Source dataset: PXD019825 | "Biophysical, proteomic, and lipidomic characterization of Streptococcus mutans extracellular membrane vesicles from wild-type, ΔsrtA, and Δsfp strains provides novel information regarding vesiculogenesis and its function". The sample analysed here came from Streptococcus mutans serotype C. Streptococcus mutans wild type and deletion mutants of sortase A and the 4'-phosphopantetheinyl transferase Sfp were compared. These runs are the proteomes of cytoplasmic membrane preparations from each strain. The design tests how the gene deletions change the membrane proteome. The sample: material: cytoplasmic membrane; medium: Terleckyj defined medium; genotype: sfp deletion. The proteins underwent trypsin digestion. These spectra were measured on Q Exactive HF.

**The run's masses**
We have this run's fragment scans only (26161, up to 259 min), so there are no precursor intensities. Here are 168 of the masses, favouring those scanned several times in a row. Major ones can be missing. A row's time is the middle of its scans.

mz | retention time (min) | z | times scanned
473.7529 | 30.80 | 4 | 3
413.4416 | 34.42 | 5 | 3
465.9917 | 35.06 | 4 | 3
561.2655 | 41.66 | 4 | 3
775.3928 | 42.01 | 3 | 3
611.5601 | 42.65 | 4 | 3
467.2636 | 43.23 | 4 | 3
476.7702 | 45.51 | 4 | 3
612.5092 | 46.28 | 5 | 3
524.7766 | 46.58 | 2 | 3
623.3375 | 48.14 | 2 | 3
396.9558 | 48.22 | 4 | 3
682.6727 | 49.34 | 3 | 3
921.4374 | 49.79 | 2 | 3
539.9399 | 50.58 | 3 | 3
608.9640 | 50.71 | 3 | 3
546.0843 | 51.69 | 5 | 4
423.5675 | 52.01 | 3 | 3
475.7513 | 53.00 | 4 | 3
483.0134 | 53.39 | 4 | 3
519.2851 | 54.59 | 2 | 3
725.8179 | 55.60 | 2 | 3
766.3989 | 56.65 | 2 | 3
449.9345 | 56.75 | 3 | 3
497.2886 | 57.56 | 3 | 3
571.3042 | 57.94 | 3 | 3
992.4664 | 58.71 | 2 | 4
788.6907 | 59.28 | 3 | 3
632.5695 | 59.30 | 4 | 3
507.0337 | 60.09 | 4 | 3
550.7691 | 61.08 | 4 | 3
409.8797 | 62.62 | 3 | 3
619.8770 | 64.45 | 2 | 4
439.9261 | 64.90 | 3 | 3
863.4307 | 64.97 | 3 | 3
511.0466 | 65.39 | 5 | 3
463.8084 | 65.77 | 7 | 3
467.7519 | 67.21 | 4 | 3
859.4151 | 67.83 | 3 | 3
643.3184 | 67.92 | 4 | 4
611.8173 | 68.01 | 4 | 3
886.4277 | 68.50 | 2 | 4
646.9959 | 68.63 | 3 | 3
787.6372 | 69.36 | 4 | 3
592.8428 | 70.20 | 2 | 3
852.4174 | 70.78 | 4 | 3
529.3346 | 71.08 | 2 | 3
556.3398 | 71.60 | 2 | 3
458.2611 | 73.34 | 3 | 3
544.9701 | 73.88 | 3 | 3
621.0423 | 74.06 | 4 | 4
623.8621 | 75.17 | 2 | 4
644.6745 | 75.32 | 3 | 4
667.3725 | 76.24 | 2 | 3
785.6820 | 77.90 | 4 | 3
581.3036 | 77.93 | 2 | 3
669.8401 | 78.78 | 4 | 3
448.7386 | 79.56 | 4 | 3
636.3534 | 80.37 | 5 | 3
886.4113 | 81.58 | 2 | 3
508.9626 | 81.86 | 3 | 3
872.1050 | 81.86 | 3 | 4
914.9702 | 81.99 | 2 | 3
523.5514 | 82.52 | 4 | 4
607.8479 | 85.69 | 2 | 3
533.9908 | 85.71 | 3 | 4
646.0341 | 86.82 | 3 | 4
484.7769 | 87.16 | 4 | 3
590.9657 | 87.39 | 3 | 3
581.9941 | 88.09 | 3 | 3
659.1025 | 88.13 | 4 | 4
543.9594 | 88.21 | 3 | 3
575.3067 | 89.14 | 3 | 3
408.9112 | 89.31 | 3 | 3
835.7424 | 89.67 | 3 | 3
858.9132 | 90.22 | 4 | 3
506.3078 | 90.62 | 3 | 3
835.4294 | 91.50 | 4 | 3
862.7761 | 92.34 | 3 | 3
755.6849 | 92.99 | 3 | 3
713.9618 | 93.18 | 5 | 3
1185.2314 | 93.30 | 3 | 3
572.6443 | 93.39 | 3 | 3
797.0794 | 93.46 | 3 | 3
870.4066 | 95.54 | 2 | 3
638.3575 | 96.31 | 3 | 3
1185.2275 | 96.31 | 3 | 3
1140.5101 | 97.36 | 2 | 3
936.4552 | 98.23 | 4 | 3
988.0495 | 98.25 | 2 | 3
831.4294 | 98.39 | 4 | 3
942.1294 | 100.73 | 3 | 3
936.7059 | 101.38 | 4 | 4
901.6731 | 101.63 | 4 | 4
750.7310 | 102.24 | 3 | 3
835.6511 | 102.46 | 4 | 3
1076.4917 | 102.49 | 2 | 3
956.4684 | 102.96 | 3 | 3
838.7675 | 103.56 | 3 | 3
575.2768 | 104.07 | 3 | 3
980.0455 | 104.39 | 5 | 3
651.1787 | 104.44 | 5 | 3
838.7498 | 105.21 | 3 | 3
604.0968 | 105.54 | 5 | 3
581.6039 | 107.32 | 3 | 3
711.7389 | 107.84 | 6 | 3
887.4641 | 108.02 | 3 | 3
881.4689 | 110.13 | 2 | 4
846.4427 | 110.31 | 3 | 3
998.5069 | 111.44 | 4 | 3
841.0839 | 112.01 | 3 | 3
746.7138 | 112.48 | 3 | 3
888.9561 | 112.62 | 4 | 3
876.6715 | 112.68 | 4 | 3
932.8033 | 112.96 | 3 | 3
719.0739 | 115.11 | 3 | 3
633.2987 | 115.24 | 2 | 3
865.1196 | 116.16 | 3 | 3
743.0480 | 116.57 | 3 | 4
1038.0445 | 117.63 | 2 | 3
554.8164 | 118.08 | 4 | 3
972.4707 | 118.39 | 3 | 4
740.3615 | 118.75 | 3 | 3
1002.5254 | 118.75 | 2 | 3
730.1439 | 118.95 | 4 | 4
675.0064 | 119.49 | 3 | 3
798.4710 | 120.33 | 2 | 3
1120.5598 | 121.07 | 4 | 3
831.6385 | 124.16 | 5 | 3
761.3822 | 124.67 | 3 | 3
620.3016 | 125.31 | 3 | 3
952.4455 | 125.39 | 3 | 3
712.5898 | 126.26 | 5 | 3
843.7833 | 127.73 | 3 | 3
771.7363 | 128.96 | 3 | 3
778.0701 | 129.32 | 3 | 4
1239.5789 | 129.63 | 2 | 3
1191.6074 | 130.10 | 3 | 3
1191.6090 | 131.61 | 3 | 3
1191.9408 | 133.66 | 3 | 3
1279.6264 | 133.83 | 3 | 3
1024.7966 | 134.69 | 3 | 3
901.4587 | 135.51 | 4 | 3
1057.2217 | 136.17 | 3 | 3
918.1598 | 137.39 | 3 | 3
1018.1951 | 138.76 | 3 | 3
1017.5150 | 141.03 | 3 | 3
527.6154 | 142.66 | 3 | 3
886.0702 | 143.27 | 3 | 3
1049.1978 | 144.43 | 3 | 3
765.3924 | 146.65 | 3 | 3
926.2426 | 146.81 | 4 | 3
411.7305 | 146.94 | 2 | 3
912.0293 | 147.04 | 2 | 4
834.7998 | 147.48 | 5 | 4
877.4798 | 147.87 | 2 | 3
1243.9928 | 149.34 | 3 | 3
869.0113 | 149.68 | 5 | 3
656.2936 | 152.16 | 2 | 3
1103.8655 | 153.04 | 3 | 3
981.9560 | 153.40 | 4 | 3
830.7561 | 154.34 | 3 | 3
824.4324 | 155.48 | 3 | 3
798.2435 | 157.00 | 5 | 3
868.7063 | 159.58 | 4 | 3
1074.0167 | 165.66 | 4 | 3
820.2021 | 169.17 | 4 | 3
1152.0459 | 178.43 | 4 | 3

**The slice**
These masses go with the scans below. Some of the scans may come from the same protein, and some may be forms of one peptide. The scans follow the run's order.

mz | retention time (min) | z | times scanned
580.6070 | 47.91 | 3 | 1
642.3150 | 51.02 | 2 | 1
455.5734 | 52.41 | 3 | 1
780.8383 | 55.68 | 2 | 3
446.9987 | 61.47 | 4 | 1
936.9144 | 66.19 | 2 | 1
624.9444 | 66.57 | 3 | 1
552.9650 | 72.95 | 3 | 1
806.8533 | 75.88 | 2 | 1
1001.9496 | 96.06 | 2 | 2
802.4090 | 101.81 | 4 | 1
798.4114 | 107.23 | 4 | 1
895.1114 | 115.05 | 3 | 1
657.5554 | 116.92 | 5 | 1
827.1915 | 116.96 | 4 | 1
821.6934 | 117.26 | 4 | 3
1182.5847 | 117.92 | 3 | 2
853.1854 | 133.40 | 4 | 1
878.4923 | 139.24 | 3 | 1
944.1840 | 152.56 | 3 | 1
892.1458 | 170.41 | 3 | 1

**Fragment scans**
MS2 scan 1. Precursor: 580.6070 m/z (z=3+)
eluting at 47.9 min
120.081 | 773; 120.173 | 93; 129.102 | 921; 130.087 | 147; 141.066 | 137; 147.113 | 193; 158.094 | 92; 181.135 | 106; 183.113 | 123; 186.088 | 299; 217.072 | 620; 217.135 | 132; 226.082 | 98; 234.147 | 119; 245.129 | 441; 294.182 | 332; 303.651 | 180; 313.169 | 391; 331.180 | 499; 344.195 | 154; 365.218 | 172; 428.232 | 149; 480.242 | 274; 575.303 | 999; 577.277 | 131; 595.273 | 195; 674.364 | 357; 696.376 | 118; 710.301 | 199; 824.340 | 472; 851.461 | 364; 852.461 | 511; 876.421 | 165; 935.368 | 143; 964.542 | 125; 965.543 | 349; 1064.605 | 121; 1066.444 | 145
Candidates, best first:
1) KAMPFVNQNDDDAFK: high
From: Ketol-acid reductoisomerase (NADP(+)) (ilvC, Q8DW43)
Peaks accounted for:
- 120.081: imm. F
- 129.102: y1-H2O
- 130.087: y1-NH3
- 147.113: y1
- 183.113: y3^2+
- 217.135: int(PF-CO)
- 245.129: int(PF)
- 294.182: y2
- 313.169: b3-H2O
- 331.180: b3
- 344.195: int(PFV)
- 365.218: y3
- 428.232: b4
- 480.242: y4
- 575.303: b5
- 595.273: y5
- 674.364: b6
- 710.301: y6
- 824.340: y7
- 935.368: y8-NH3
- 1066.444: y9

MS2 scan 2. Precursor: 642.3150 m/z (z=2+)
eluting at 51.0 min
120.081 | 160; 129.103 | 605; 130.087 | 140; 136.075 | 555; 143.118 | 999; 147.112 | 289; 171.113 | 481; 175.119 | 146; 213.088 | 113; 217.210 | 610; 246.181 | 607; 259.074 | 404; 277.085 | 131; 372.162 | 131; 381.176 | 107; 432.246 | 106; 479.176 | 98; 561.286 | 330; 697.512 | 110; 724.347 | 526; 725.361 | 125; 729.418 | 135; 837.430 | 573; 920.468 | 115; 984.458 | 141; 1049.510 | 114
Candidates, best first:
1) AVEM[Oxidation]LYEADVK: high
From: Ketol-acid reductoisomerase (NADP(+)) (ilvC, Q8DW43)
Peaks accounted for:
- 129.103: y1-H2O
- 130.087: y1-NH3
- 136.075: imm. Y
- 143.118: a2
- 147.112: y1
- 171.113: b2
- 246.181: y2
- 259.074: int(EM[Oxidation]-H2O)
- 277.085: int(EM[Oxidation])
- 432.246: y4
- 479.176: int(YEAD)
- 561.286: y5
- 724.347: y6
- 837.430: y7
- 920.468: y8-CH4SO
- 984.458: y8
- 1049.510: y9-CH4SO

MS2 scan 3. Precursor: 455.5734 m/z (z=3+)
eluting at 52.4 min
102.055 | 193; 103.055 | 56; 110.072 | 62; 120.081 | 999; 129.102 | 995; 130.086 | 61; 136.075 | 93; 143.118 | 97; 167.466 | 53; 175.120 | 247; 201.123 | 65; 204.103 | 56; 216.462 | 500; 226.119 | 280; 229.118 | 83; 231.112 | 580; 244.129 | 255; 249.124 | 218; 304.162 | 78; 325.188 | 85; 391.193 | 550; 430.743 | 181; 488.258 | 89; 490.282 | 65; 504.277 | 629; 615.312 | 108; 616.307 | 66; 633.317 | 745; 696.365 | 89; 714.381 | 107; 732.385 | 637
Candidates, best first:
1) EFLDKVELSER: high
From: ABC transporter ATP-binding protein (IGS65_003820, A0AAX1K4E5)
Peaks accounted for:
- 102.055: a1
- 120.081: imm. F
- 175.120: y1
- 201.123: int(LS)
- 229.118: int(LD)
- 244.129: y4-NH3^2+
- 249.124: a2
- 304.162: y2
- 391.193: y3
- 430.743: y7^2+
- 488.258: y8^2+
- 504.277: y4
- 615.312: b5-H2O
- 616.307: b5-NH3
- 633.317: b5
- 714.381: b6-H2O
- 732.385: b6

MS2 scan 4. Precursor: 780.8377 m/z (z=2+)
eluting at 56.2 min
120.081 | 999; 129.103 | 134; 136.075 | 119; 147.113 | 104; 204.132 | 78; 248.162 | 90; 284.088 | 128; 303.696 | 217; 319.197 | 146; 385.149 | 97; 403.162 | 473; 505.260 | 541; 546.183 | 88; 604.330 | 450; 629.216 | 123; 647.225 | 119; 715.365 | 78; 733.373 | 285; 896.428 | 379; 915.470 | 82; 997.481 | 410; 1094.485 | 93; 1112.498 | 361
Candidates, best first:
1) EDGFDTYEVGEATK: high
From: Ketol-acid reductoisomerase (NADP(+)) (ilvC, Q8DW43)
Peaks accounted for:
- 120.081: imm. F
- 129.103: y1-H2O
- 136.075: imm. Y
- 147.113: y1
- 248.162: y2
- 284.088: b3-H2O
- 319.197: y3
- 505.260: y5
- 546.183: b5-H2O
- 604.330: y6
- 647.225: b6-H2O
- 715.365: y7-H2O
- 733.373: y7
- 896.428: y8
- 997.481: y9
- 1094.485: y10-H2O
- 1112.498: y10

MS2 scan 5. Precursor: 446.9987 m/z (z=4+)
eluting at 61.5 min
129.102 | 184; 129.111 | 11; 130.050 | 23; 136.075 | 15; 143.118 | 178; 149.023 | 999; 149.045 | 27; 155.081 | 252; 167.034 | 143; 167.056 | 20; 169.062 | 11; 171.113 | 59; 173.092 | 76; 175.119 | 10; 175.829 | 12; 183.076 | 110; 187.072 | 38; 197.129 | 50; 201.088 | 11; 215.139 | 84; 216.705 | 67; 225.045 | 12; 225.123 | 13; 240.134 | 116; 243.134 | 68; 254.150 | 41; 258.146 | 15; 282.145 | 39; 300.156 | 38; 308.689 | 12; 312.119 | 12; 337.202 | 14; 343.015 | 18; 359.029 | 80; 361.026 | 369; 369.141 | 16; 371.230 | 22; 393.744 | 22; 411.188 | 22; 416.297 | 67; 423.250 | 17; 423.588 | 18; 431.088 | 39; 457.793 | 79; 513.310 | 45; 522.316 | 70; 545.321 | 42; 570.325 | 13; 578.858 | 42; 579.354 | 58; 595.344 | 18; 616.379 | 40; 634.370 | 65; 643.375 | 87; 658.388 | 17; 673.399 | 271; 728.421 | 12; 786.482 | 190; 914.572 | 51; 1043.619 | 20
Candidates, best first:
1) EAEGLEIEKIGAELRK: high
From: Ketol-acid reductoisomerase (NADP(+)) (ilvC, Q8DW43)
Peaks accounted for:
- 129.102: y1-H2O
- 173.092: a2
- 183.076: b2-H2O
- 201.088: b2
- 282.145: int(EGL-H2O)
- 300.156: int(EGL)
- 308.689: y5^2+
- 312.119: b3-H2O
- 337.202: y6^2+
- 369.141: b4-H2O
- 371.230: int(IEK)
- 393.744: y7^2+
- 416.297: y3
- 457.793: y8^2+
- 513.310: y9-H2O^2+
- 522.316: y9^2+
- 578.858: y10^2+
- 616.379: y5
- 634.370: y11-H2O^2+
- 643.375: y11^2+
- 673.399: y6
- 728.421: y13^2+
- 786.482: y7
- 914.572: y8
- 1043.619: y9

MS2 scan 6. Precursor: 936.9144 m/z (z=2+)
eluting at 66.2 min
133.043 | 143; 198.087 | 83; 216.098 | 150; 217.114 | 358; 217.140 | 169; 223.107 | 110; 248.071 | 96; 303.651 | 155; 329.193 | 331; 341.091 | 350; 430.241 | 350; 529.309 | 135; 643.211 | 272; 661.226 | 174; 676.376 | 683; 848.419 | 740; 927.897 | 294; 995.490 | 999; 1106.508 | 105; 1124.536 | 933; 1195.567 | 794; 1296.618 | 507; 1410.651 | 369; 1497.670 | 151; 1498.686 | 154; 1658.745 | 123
Candidates, best first:
1) QSC[Carbamidomethyl]SNTAEFGDFVTGPR: high
From: Ketol-acid reductoisomerase (NADP(+)) (ilvC, Q8DW43)
Peaks accounted for:
- 133.043: imm. C(cam)
- 198.087: b2-H2O
- 216.098: b2
- 248.071: int(SC[Carbamidomethyl])
- 329.193: y3
- 430.241: y4
- 529.309: y5
- 661.226: b6-NH3
- 676.376: y6
- 848.419: y8
- 927.897: precursor-H2O^2+
- 995.490: y9
- 1106.508: y10-H2O
- 1124.536: y10
- 1195.567: y11
- 1296.618: y12
- 1410.651: y13

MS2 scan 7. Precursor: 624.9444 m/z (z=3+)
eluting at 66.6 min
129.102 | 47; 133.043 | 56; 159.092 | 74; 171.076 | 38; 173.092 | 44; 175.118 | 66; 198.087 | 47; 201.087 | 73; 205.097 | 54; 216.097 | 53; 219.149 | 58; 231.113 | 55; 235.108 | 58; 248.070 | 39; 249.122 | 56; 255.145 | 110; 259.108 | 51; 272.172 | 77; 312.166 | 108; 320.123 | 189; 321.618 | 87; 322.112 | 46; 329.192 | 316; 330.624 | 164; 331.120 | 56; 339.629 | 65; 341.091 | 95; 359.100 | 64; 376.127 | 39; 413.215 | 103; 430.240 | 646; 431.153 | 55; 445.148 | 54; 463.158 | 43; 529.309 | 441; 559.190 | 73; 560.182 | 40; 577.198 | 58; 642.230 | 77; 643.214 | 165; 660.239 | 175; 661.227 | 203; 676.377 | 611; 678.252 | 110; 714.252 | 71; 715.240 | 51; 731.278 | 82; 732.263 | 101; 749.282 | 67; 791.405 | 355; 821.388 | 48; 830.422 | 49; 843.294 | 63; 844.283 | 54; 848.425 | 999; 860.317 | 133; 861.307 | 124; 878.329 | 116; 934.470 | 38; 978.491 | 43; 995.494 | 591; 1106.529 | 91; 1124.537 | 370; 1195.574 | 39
Same neutral mass as scan 6, in a different charge state and at about the same time. The peaks in common include scan 6's y3, y4, y5, y6, y8, y9, y10 and y11.
Candidates, best first:
1) QSC[Carbamidomethyl]SNTAEFGDFVTGPR: high
From: Ketol-acid reductoisomerase (NADP(+)) (ilvC, Q8DW43)
Peaks accounted for:
- 133.043: imm. C(cam)
- 173.092: int(TA)
- 175.118: y1
- 198.087: b2-H2O
- 201.087: int(AE)
- 205.097: int(FG)
- 216.097: b2
- 248.070: int(SC[Carbamidomethyl])
- 255.145: y2-NH3
- 272.172: y2
- 312.166: y3-NH3
- 320.123: int(FGD)
- 329.192: y3
- 359.100: b3-NH3
- 376.127: b3
- 413.215: y4-NH3
- 430.240: y4
- 445.148: b4-H2O
- 463.158: b4
- 529.309: y5
- 559.190: b5-H2O
- 560.182: b5-NH3
- 577.198: b5
- 660.239: b6-H2O
- 661.227: b6-NH3
- 676.377: y6
- 678.252: b6
- 731.278: b7-H2O
- 732.263: b7-NH3
- 749.282: b7
- 791.405: y7
- 830.422: y8-H2O
- 848.425: y8
- 860.317: b8-H2O
- 861.307: b8-NH3
- 878.329: b8
- 995.494: y9
- 1106.529: y10-H2O
- 1124.537: y10
- 1195.574: y11

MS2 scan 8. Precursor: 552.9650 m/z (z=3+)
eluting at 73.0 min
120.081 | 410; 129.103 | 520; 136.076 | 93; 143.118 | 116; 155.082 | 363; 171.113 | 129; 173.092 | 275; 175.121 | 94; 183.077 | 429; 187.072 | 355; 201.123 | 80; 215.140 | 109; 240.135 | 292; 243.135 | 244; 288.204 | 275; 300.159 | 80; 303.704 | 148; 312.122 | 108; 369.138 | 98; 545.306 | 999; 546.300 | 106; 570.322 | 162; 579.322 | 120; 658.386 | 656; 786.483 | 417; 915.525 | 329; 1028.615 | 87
Compared with scan 5, this peptide measures about 128.09 Da lighter. Moved by the same mass: scan 5's y3 to 288.204 (y2 here), y6 to 545.306 (y5 here), y7 to 658.386 (y6 here), y8 to 786.483 (y7 here), y9 to 915.525 (y8 here).
Candidates, best first:
1) EAEGLEIEKIGAELR: high
From: Ketol-acid reductoisomerase (NADP(+)) (ilvC, Q8DW43)
Peaks accounted for:
- 143.118: int(GL-CO)
- 171.113: int(GL)
- 173.092: a2
- 175.121: y1
- 183.077: b2-H2O
- 187.072: int(EG)
- 215.140: int(LE-CO)
- 243.135: int(LE)
- 288.204: y2
- 312.122: b3-H2O
- 369.138: b4-H2O
- 545.306: y5
- 570.322: y10-H2O^2+
- 579.322: y10^2+
- 658.386: y6
- 786.483: y7
- 915.525: y8
- 1028.615: y9

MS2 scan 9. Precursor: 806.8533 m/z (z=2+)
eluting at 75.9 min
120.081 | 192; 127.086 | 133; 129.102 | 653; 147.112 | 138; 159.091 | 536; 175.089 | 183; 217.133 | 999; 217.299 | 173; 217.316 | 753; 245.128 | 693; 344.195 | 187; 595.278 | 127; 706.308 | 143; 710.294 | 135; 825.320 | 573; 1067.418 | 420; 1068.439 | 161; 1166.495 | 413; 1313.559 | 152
Against scan 1, the neutral mass is about 127.11 Da lighter. Recurring here: scan 1's y1, y5 and y6.
Candidates, best first:
1) AMPFVNQN[Deamidated]DDDAFK: fairly high
From: Ketol-acid reductoisomerase (NADP(+)) (ilvC, Q8DW43)
Peaks accounted for:
- 120.081: imm. F
- 129.102: y1-H2O
- 147.112: y1
- 175.089: a2
- 344.195: int(PFV)
- 595.278: y5
- 710.294: y6
- 825.320: y7
- 1067.418: y9
- 1166.495: y10
- 1313.559: y11

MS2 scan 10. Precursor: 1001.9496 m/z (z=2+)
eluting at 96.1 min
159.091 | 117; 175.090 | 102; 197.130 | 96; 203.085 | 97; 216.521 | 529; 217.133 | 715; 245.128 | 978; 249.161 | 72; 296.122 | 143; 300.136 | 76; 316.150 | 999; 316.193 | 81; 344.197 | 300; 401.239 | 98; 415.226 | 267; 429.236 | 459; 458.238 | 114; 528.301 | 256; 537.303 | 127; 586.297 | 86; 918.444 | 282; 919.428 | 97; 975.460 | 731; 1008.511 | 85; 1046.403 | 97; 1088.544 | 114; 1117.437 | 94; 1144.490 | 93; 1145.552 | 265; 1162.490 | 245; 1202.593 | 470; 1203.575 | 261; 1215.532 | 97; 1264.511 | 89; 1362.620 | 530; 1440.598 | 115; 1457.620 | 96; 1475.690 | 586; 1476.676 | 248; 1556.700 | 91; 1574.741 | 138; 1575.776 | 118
Against scan 9, this peptide measures about 390.19 Da heavier. Moved by the same mass: that scan's y1 to 537.303 (y4 here), y7 to 1215.532 (y10 here), y9 to 1457.620 (y12 here), y10 to 1556.700 (y13 here).
Candidates, best first:
1) AMPFVNQN[Deamidated]DDDAFKIYN: low
2) AMPFVN[Deamidated]QNDDDAFKIYN: very low
3) AMPFVNQ[Deamidated]NDDDAFKIYN: very low
Too few site-determining ions to place the modification firmly.
From: Ketol-acid reductoisomerase (NADP(+)) (ilvC, Q8DW43)
Peaks accounted for, taking the likeliest candidate:
- 175.090: a2
- 203.085: b2
- 296.122: y2
- 300.136: b3
- 537.303: y4
- 1215.532: y10
- 1440.598: y12-NH3
- 1457.620: y12
- 1556.700: y13

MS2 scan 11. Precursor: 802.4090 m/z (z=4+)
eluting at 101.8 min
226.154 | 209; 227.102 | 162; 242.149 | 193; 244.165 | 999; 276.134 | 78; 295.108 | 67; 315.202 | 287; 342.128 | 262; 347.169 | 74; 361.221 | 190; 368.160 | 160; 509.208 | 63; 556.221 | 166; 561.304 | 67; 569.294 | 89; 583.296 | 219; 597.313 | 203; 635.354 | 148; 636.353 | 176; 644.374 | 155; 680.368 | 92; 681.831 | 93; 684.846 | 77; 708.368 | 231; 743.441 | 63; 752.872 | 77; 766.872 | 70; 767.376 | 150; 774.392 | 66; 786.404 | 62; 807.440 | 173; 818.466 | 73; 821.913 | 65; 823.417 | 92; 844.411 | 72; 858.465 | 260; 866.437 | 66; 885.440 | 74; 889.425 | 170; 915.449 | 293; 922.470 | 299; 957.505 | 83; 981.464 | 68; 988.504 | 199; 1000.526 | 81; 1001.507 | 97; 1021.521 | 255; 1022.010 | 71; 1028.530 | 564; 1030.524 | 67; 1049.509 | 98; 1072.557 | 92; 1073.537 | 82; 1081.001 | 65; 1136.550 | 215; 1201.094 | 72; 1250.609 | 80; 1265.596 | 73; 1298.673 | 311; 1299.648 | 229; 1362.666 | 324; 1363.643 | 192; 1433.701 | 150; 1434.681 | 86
Candidates, best first:
1) ALGFAHGFNIHFGYIKAPEDVDVFM[Oxidation]VAPK: high
From: Ketol-acid reductoisomerase (NADP(+)) (ilvC, Q8DW43)
Peaks accounted for:
- 226.154: y2-H2O
- 227.102: int(PE)
- 242.149: b3
- 244.165: y2
- 276.134: int(GFA)
- 295.108: int(FM[Oxidation])
- 315.202: y3
- 342.128: int(PED)
- 368.160: int(FGY)
- 509.208: int(DVFM[Oxidation])
- 556.221: int(PEDVD)
- 561.304: y5
- 583.296: b11^2+
- 597.313: b6
- 644.374: y6-CH4SO
- 681.831: y12^2+
- 708.368: y6
- 743.441: y7-CH4SO
- 766.872: b14^2+
- 786.404: precursor-CH4SO^4+
- 807.440: y7
- 823.417: b15^2+
- 858.465: y8-CH4SO
- 915.449: b9
- 922.470: y8
- 1021.521: y9
- 1028.530: b10
- 1072.557: y10-CH4SO
- 1136.550: y10
- 1265.596: y11
- 1362.666: y12
- 1433.701: y13

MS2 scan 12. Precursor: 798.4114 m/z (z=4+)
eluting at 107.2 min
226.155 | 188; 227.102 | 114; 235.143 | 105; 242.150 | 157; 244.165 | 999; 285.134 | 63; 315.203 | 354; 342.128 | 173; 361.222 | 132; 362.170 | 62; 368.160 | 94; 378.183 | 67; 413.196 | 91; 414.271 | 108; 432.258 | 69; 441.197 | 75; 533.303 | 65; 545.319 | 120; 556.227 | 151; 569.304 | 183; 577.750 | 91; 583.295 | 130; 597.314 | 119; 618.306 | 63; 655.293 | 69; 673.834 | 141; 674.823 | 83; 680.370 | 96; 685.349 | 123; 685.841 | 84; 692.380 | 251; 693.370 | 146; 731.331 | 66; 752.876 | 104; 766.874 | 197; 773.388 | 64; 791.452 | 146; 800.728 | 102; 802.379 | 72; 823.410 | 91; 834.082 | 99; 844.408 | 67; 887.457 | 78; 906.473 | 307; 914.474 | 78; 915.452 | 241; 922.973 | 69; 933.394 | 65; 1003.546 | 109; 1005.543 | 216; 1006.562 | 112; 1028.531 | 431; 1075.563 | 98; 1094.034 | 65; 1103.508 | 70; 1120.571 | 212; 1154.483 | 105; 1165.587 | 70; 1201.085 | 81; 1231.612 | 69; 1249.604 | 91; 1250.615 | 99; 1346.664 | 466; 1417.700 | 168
Against scan 11, the neutral mass is about 15.99 Da lighter. The peaks in common include scan 11's b6, b9, b10, b11^2+, b14^2+, b15^2+, y2 and y3. Shifted by that mass: that scan's y6 to 692.380, y7 to 791.452, y8 to 906.473, y9 to 1005.543, y10 to 1120.571.
Candidates, best first:
1) ALGFAHGFNIHFGYIKAPEDVDVFMVAPK: high
From: Ketol-acid reductoisomerase (NADP(+)) (ilvC, Q8DW43)
Peaks accounted for:
- 226.155: y2-H2O
- 227.102: int(PE)
- 242.150: b3
- 244.165: y2
- 285.134: int(HF)
- 315.203: y3
- 342.128: int(PED)
- 362.170: int(DVF)
- 368.160: int(FGY)
- 378.183: int(VFM)
- 414.271: y4
- 441.197: int(PEDV)
- 556.227: int(PEDVD)
- 583.295: b11^2+
- 597.314: b6
- 655.293: int(PEDVDV)
- 673.834: y12^2+
- 685.349: b13^2+
- 692.380: y6
- 766.874: b14^2+
- 791.452: y7
- 800.728: b22^3+
- 823.410: b15^2+
- 887.457: b16^2+
- 906.473: y8
- 914.474: b17-NH3^2+
- 915.452: b9
- 922.973: b17^2+
- 1005.543: y9
- 1028.531: b10
- 1120.571: y10
- 1165.587: b11
- 1231.612: y11-H2O
- 1249.604: y11
- 1250.615: y11 iso1
- 1346.664: y12
- 1417.700: y13

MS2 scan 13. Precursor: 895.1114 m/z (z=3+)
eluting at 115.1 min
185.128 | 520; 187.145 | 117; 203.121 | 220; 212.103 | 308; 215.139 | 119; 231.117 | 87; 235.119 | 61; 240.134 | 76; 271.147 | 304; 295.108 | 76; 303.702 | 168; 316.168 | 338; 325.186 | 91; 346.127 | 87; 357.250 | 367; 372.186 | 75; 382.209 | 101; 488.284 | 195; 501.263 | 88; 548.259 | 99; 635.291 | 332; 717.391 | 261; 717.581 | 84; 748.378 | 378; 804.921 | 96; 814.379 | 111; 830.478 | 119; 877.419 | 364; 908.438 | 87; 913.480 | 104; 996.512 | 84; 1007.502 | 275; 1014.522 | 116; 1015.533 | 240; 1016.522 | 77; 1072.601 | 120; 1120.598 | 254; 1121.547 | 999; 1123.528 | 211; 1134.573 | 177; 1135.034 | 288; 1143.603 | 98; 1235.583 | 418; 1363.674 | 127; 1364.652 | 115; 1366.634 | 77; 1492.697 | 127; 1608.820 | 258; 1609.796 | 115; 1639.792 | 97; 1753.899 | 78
Candidates, best first:
1) LAMVGISEELFEKNPFELSGGQMR as its M+1 isotope: high
From: Energy-coupling factor transporter ATP-binding protein EcfA2 (ecfA2, Q8DRS0)
Peaks accounted for:
- 185.128: b2
- 203.121: int(MV-CO)
- 212.103: int(NP)
- 231.117: int(MV)
- 316.168: b3
- 372.186: int(EKN)
- 548.259: y5
- 635.291: y6
- 748.378: y7
- 877.419: y8
- 1121.547: y10
- 1235.583: y11
- 1363.674: y12
- 1639.792: y14

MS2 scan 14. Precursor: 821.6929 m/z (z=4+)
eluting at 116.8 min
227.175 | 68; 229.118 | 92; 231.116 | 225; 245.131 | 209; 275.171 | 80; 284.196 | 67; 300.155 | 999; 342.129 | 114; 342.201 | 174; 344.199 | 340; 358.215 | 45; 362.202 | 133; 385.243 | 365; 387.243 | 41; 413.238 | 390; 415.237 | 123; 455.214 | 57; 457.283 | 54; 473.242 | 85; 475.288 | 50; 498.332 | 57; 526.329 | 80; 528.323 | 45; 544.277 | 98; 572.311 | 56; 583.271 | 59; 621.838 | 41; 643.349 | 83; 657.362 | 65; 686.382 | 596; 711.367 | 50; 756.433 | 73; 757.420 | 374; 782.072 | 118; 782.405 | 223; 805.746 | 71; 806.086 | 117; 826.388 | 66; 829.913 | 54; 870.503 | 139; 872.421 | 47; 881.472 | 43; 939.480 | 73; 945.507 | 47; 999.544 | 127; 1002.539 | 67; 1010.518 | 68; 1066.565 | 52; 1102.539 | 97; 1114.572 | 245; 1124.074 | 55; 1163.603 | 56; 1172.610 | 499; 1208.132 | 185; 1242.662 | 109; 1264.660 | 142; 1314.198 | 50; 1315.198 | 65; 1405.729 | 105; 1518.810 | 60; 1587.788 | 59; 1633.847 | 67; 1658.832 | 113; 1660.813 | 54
Candidates, best first:
1) LADIIMVLAPDEIQKDIYKDEIAPNLSAGK: high
From: Ketol-acid reductoisomerase (NADP(+)) (ilvC, Q8DW43)
Peaks accounted for:
- 227.175: int(II)
- 229.118: int(DI)
- 231.116: int(MV)
- 245.131: int(IM)
- 275.171: y3
- 284.196: int(VLA)
- 300.155: b3
- 342.129: int(PDE)
- 342.201: int(DII)
- 344.199: int(IMV)
- 358.215: int(IIM)
- 362.202: y4
- 385.243: a4
- 413.238: b4
- 415.237: int(MVLA)
- 455.214: int(PDEI)
- 457.283: y5-H2O
- 473.242: int(DIIM)
- 475.288: y5
- 526.329: b5
- 572.311: y6-NH3
- 583.271: int(PDEIQ)
- 621.838: y12^2+
- 657.362: b6
- 686.382: y7
- 711.367: int(PDEIQK)
- 756.433: b7
- 757.420: y8
- 782.072: y21^3+
- 782.405: y21^3+ iso1
- 805.746: y22^3+
- 806.086: y22^3+ iso1
- 870.503: y9
- 881.472: y16^2+
- 945.507: y17^2+
- 999.544: y10
- 1066.565: y19^2+
- 1114.572: y11
- 1124.074: y20^2+
- 1163.603: y21-H2O^2+
- 1172.610: y21^2+
- 1208.132: y22^2+
- 1242.662: y12
- 1264.660: y23^2+
- 1314.198: y24^2+
- 1405.729: y13
- 1518.810: y14
- 1633.847: y15

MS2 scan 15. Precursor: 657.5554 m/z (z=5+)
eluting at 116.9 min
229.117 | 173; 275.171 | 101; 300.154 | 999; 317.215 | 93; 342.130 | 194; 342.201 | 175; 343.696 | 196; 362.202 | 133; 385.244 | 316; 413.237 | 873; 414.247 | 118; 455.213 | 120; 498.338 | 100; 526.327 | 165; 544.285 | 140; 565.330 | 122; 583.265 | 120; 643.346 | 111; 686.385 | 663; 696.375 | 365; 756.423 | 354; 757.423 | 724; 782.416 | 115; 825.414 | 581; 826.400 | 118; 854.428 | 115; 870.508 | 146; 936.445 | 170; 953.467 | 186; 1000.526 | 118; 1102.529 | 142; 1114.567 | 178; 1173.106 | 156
The same neutral mass as scan 14, in a different charge state and at about the same time. The peaks in common include that scan's b5, b7, y3, y4, y7, y8, y9 and y11.
Candidates, best first:
1) LADIIMVLAPDEIQKDIYKDEIAPNLSAGK: fairly high
From: Ketol-acid reductoisomerase (NADP(+)) (ilvC, Q8DW43)
Peaks accounted for:
- 229.117: int(DI)
- 275.171: y3
- 300.154: b3
- 342.130: int(PDE)
- 342.201: int(DII)
- 343.696: y7^2+
- 362.202: y4
- 385.244: a4
- 413.237: b4
- 455.213: int(PDEI)
- 526.327: b5
- 686.385: y7
- 756.423: b7
- 757.423: y8
- 870.508: y9
- 1114.567: y11

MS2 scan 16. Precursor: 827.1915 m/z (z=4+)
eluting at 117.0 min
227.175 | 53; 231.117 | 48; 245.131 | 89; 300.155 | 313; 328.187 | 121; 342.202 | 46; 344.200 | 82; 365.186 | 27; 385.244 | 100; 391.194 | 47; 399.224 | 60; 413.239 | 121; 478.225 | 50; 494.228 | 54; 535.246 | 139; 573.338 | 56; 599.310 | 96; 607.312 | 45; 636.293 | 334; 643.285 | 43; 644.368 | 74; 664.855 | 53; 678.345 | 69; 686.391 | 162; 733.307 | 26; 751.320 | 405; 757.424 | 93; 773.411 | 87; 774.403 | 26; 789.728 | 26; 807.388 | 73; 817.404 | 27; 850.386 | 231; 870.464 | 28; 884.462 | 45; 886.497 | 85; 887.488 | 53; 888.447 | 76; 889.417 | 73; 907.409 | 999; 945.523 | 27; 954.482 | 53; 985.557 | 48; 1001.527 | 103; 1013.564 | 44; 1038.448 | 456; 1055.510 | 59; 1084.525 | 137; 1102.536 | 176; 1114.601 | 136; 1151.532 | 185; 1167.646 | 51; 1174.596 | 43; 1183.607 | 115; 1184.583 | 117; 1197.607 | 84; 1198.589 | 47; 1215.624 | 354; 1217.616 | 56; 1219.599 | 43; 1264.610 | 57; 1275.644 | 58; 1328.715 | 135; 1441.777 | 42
Candidates, best first:
1) LADIIMVLAPDEIQKDIYKDEIAPNLSAGK plus a sodium ion in place of a proton (+21.982 Da), site not determined: low
2) GIKEGAANSILIKVNQIGTLTETFEAIEM[Oxidation]AK: very low
Different peptides fit this precursor.
From: Ketol-acid reductoisomerase (NADP(+)) (ilvC, Q8DW43), if the peptide is right
Peaks accounted for, taking the likeliest candidate:
- 300.155: b3
- 385.244: a4
- 413.239: b4
- 686.391: y7
- 757.424: y8
- 1174.596: b11
- 1183.607: y21^2+
- 1275.644: y23^2+

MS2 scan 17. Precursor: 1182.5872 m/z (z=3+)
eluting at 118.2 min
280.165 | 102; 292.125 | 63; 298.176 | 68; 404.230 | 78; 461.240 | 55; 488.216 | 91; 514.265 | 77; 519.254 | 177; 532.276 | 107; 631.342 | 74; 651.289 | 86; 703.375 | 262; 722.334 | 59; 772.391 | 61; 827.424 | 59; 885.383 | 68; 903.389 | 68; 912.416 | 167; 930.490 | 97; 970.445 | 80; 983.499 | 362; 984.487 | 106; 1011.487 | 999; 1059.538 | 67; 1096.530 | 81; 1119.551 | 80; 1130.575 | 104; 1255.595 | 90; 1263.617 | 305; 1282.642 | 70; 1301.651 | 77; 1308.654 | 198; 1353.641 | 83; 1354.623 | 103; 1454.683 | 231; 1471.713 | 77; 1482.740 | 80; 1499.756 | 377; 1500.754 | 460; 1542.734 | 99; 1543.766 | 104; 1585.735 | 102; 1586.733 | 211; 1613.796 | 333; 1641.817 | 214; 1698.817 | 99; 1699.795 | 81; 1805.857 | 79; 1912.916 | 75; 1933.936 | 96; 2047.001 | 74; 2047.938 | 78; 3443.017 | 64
Candidates, best first:
1) RTYTEGFGVPSLYAVYQNPTGNAENIALDWAK: fairly high
From: Ketol-acid reductoisomerase (NADP(+)) (ilvC, Q8DW43)
Peaks accounted for:
- 280.165: int(PSL-H2O)
- 298.176: int(PSL)
- 404.230: y3
- 461.240: int(PSLY)
- 519.254: y4
- 532.276: int(PSLYA)
- 631.342: int(PSLYAV)
- 703.375: y6
- 912.416: b8
- 930.490: y8
- 1011.487: b9
- 1059.538: y9
- 1119.551: y20^2+
- 1130.575: y10
- 1301.651: y12
- 1308.654: b12
- 1454.683: b13-NH3
- 1471.713: b13
- 1482.740: y14-NH3
- 1499.756: y14
- 1500.754: y14 iso1
- 1542.734: b14
- 1613.796: y15
- 1641.817: b15
- 2047.001: b18

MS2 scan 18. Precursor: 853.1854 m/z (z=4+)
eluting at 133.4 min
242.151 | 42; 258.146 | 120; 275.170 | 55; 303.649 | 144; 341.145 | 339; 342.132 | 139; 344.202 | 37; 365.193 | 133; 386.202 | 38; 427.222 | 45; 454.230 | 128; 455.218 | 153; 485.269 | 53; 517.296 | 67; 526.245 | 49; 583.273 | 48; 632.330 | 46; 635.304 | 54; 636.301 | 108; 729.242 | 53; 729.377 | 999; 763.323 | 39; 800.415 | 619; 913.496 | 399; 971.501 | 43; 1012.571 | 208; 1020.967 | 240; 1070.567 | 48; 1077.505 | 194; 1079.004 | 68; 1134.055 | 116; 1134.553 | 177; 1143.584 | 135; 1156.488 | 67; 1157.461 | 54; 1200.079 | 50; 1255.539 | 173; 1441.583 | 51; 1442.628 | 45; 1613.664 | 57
Candidates, best first:
1) AKEDGFDTYEVGEATKLADIIMVLAPDEIQK: high
From: Ketol-acid reductoisomerase (NADP(+)) (ilvC, Q8DW43)
Peaks accounted for:
- 242.151: int(IQ)
- 258.146: y2-NH3
- 275.170: y2
- 365.193: y6^2+
- 517.296: y4
- 583.273: int(PDEIQ)
- 632.330: y5
- 729.377: y6
- 763.323: b7
- 800.415: y7
- 913.496: y8
- 1012.571: y9
- 1020.967: b19^2+
- 1077.505: b20^2+
- 1134.055: b21^2+
- 1134.553: b21^2+ iso1
- 1156.488: b10
- 1255.539: b11
- 1441.583: b13
- 1613.664: b15

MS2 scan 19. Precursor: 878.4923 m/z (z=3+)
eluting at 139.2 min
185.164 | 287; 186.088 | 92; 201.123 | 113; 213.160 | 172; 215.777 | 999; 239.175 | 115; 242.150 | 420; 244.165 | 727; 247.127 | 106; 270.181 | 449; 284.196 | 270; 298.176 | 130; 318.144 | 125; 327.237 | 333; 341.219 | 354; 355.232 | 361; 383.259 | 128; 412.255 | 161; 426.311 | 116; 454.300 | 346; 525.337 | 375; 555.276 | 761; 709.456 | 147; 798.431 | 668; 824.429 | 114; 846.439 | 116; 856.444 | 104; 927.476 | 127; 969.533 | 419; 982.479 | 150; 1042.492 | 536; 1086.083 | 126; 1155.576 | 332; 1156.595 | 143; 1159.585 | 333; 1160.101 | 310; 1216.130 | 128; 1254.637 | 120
Candidates, best first:
1) VAIAGILAMEPSILVLDEPTAGLDPK: fairly high
From: Energy-coupling factor transporter ATP-binding protein EcfA2 (ecfA2, Q8DRS0)
Peaks accounted for:
- 242.150: int(IAG)
- 244.165: y2
- 284.196: b3
- 298.176: int(PSI)
- 327.237: a4
- 355.232: b4
- 412.255: b5
- 525.337: b6
- 555.276: int(PTAGLD)
- 709.456: b8
- 798.431: y8
- 824.429: y16-NH3^2+
- 927.476: y9
- 969.533: b10
- 1042.492: y10
- 1155.576: y11
- 1254.637: y12

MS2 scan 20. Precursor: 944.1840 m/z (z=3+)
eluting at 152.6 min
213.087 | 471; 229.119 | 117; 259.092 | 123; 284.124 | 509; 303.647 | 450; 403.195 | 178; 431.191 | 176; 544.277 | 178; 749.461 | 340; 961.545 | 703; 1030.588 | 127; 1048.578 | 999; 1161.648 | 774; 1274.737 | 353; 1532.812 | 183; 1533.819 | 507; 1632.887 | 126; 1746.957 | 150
Candidates, best first:
1) LDPDAFISILNVEEIISPDFIVSKR: fairly high
From: YitT family protein (IGS65_007270, A0AAX1K177)
Peaks accounted for:
- 213.087: int(DP)
- 229.119: b2
- 259.092: int(EE)
- 284.124: int(PDA)
- 431.191: int(PDAF)
- 544.277: int(PDAFI)
- 749.461: y6
- 961.545: y8
- 1030.588: y9-H2O
- 1048.578: y9
- 1161.648: y10
- 1274.737: y11
- 1532.812: y13

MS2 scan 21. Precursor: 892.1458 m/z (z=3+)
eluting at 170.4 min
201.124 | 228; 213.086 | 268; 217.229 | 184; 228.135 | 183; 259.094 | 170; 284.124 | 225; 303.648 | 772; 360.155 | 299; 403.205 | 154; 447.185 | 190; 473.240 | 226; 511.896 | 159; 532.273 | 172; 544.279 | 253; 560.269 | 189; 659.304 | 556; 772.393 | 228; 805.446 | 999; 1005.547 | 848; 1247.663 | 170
Candidates, best first:
1) LDPDAFISILNVEEIISPDFIVSK: low
From: YitT family protein (IGS65_007270, A0AAX1K177), if the peptide is right
Peaks accounted for:
- 201.124: a2
- 213.086: int(DP)
- 228.135: int(LN)
- 259.094: int(EE)
- 284.124: int(PDA)
- 360.155: int(PDF)
- 447.185: int(SPDF)
- 473.240: int(PDFI)
- 544.279: int(PDAFI)
- 659.304: b6
- 772.393: b7
- 805.446: y7
- 1005.547: y9

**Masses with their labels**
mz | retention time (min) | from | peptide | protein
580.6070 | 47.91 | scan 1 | KAMPFVNQNDDDAFK | ilvC
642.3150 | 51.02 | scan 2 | AVEM[Oxidation]LYEADVK | ilvC
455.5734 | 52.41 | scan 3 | EFLDKVELSER | ABC transporter ATP-binding protein (A0AAX1K4E5)
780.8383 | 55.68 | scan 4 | EDGFDTYEVGEATK | ilvC
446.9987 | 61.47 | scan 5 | EAEGLEIEKIGAELRK | ilvC
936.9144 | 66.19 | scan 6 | QSC[Carbamidomethyl]SNTAEFGDFVTGPR | ilvC
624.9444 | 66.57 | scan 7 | QSC[Carbamidomethyl]SNTAEFGDFVTGPR | ilvC
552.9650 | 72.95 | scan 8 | EAEGLEIEKIGAELR | ilvC
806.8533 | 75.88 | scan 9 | AMPFVNQN[Deamidated]DDDAFK | ilvC
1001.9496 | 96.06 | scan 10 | AMPFVNQN[Deamidated]DDDAFKIYN (site uncertain) | ilvC
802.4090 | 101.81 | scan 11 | ALGFAHGFNIHFGYIKAPEDVDVFM[Oxidation]VAPK | ilvC
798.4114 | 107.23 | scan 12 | ALGFAHGFNIHFGYIKAPEDVDVFMVAPK | ilvC
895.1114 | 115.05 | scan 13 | LAMVGISEELFEKNPFELSGGQMR as its M+1 isotope | ecfA2
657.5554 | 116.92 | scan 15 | LADIIMVLAPDEIQKDIYKDEIAPNLSAGK | ilvC
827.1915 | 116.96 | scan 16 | LADIIMVLAPDEIQKDIYKDEIAPNLSAGK + a sodium ion in place of a proton (+21.982 Da) (site open) (only a guess) | ilvC, if the peptide is right
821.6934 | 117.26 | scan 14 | LADIIMVLAPDEIQKDIYKDEIAPNLSAGK | ilvC
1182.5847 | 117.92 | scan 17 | RTYTEGFGVPSLYAVYQNPTGNAENIALDWAK | ilvC
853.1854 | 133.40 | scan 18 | AKEDGFDTYEVGEATKLADIIMVLAPDEIQK | ilvC
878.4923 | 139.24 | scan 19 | VAIAGILAMEPSILVLDEPTAGLDPK | ecfA2
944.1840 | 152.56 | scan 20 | LDPDAFISILNVEEIISPDFIVSKR | YitT family protein (A0AAX1K177)
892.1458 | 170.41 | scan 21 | LDPDAFISILNVEEIISPDFIVSK (uncertain) | YitT family protein (A0AAX1K177), if the peptide is right

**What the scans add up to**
- Scans 1, 2, 4, 5, 6, 7, 8, 9, 10, 11, 12, 14, 15, 17 and 18: 12 peptides of Ketol-acid reductoisomerase (NADP(+)) (ilvC, Q8DW43). These scans cover residues 2-12, 57-131, 139-170, 249-265 and 308-340 of its 340 residues. Scan 16 may belong here too.
- Scans 13 and 19: 2 peptides of Energy-coupling factor transporter ATP-binding protein EcfA2 (ecfA2, Q8DRS0). These scans cover residues 129-152 and 154-179 of its 280 residues.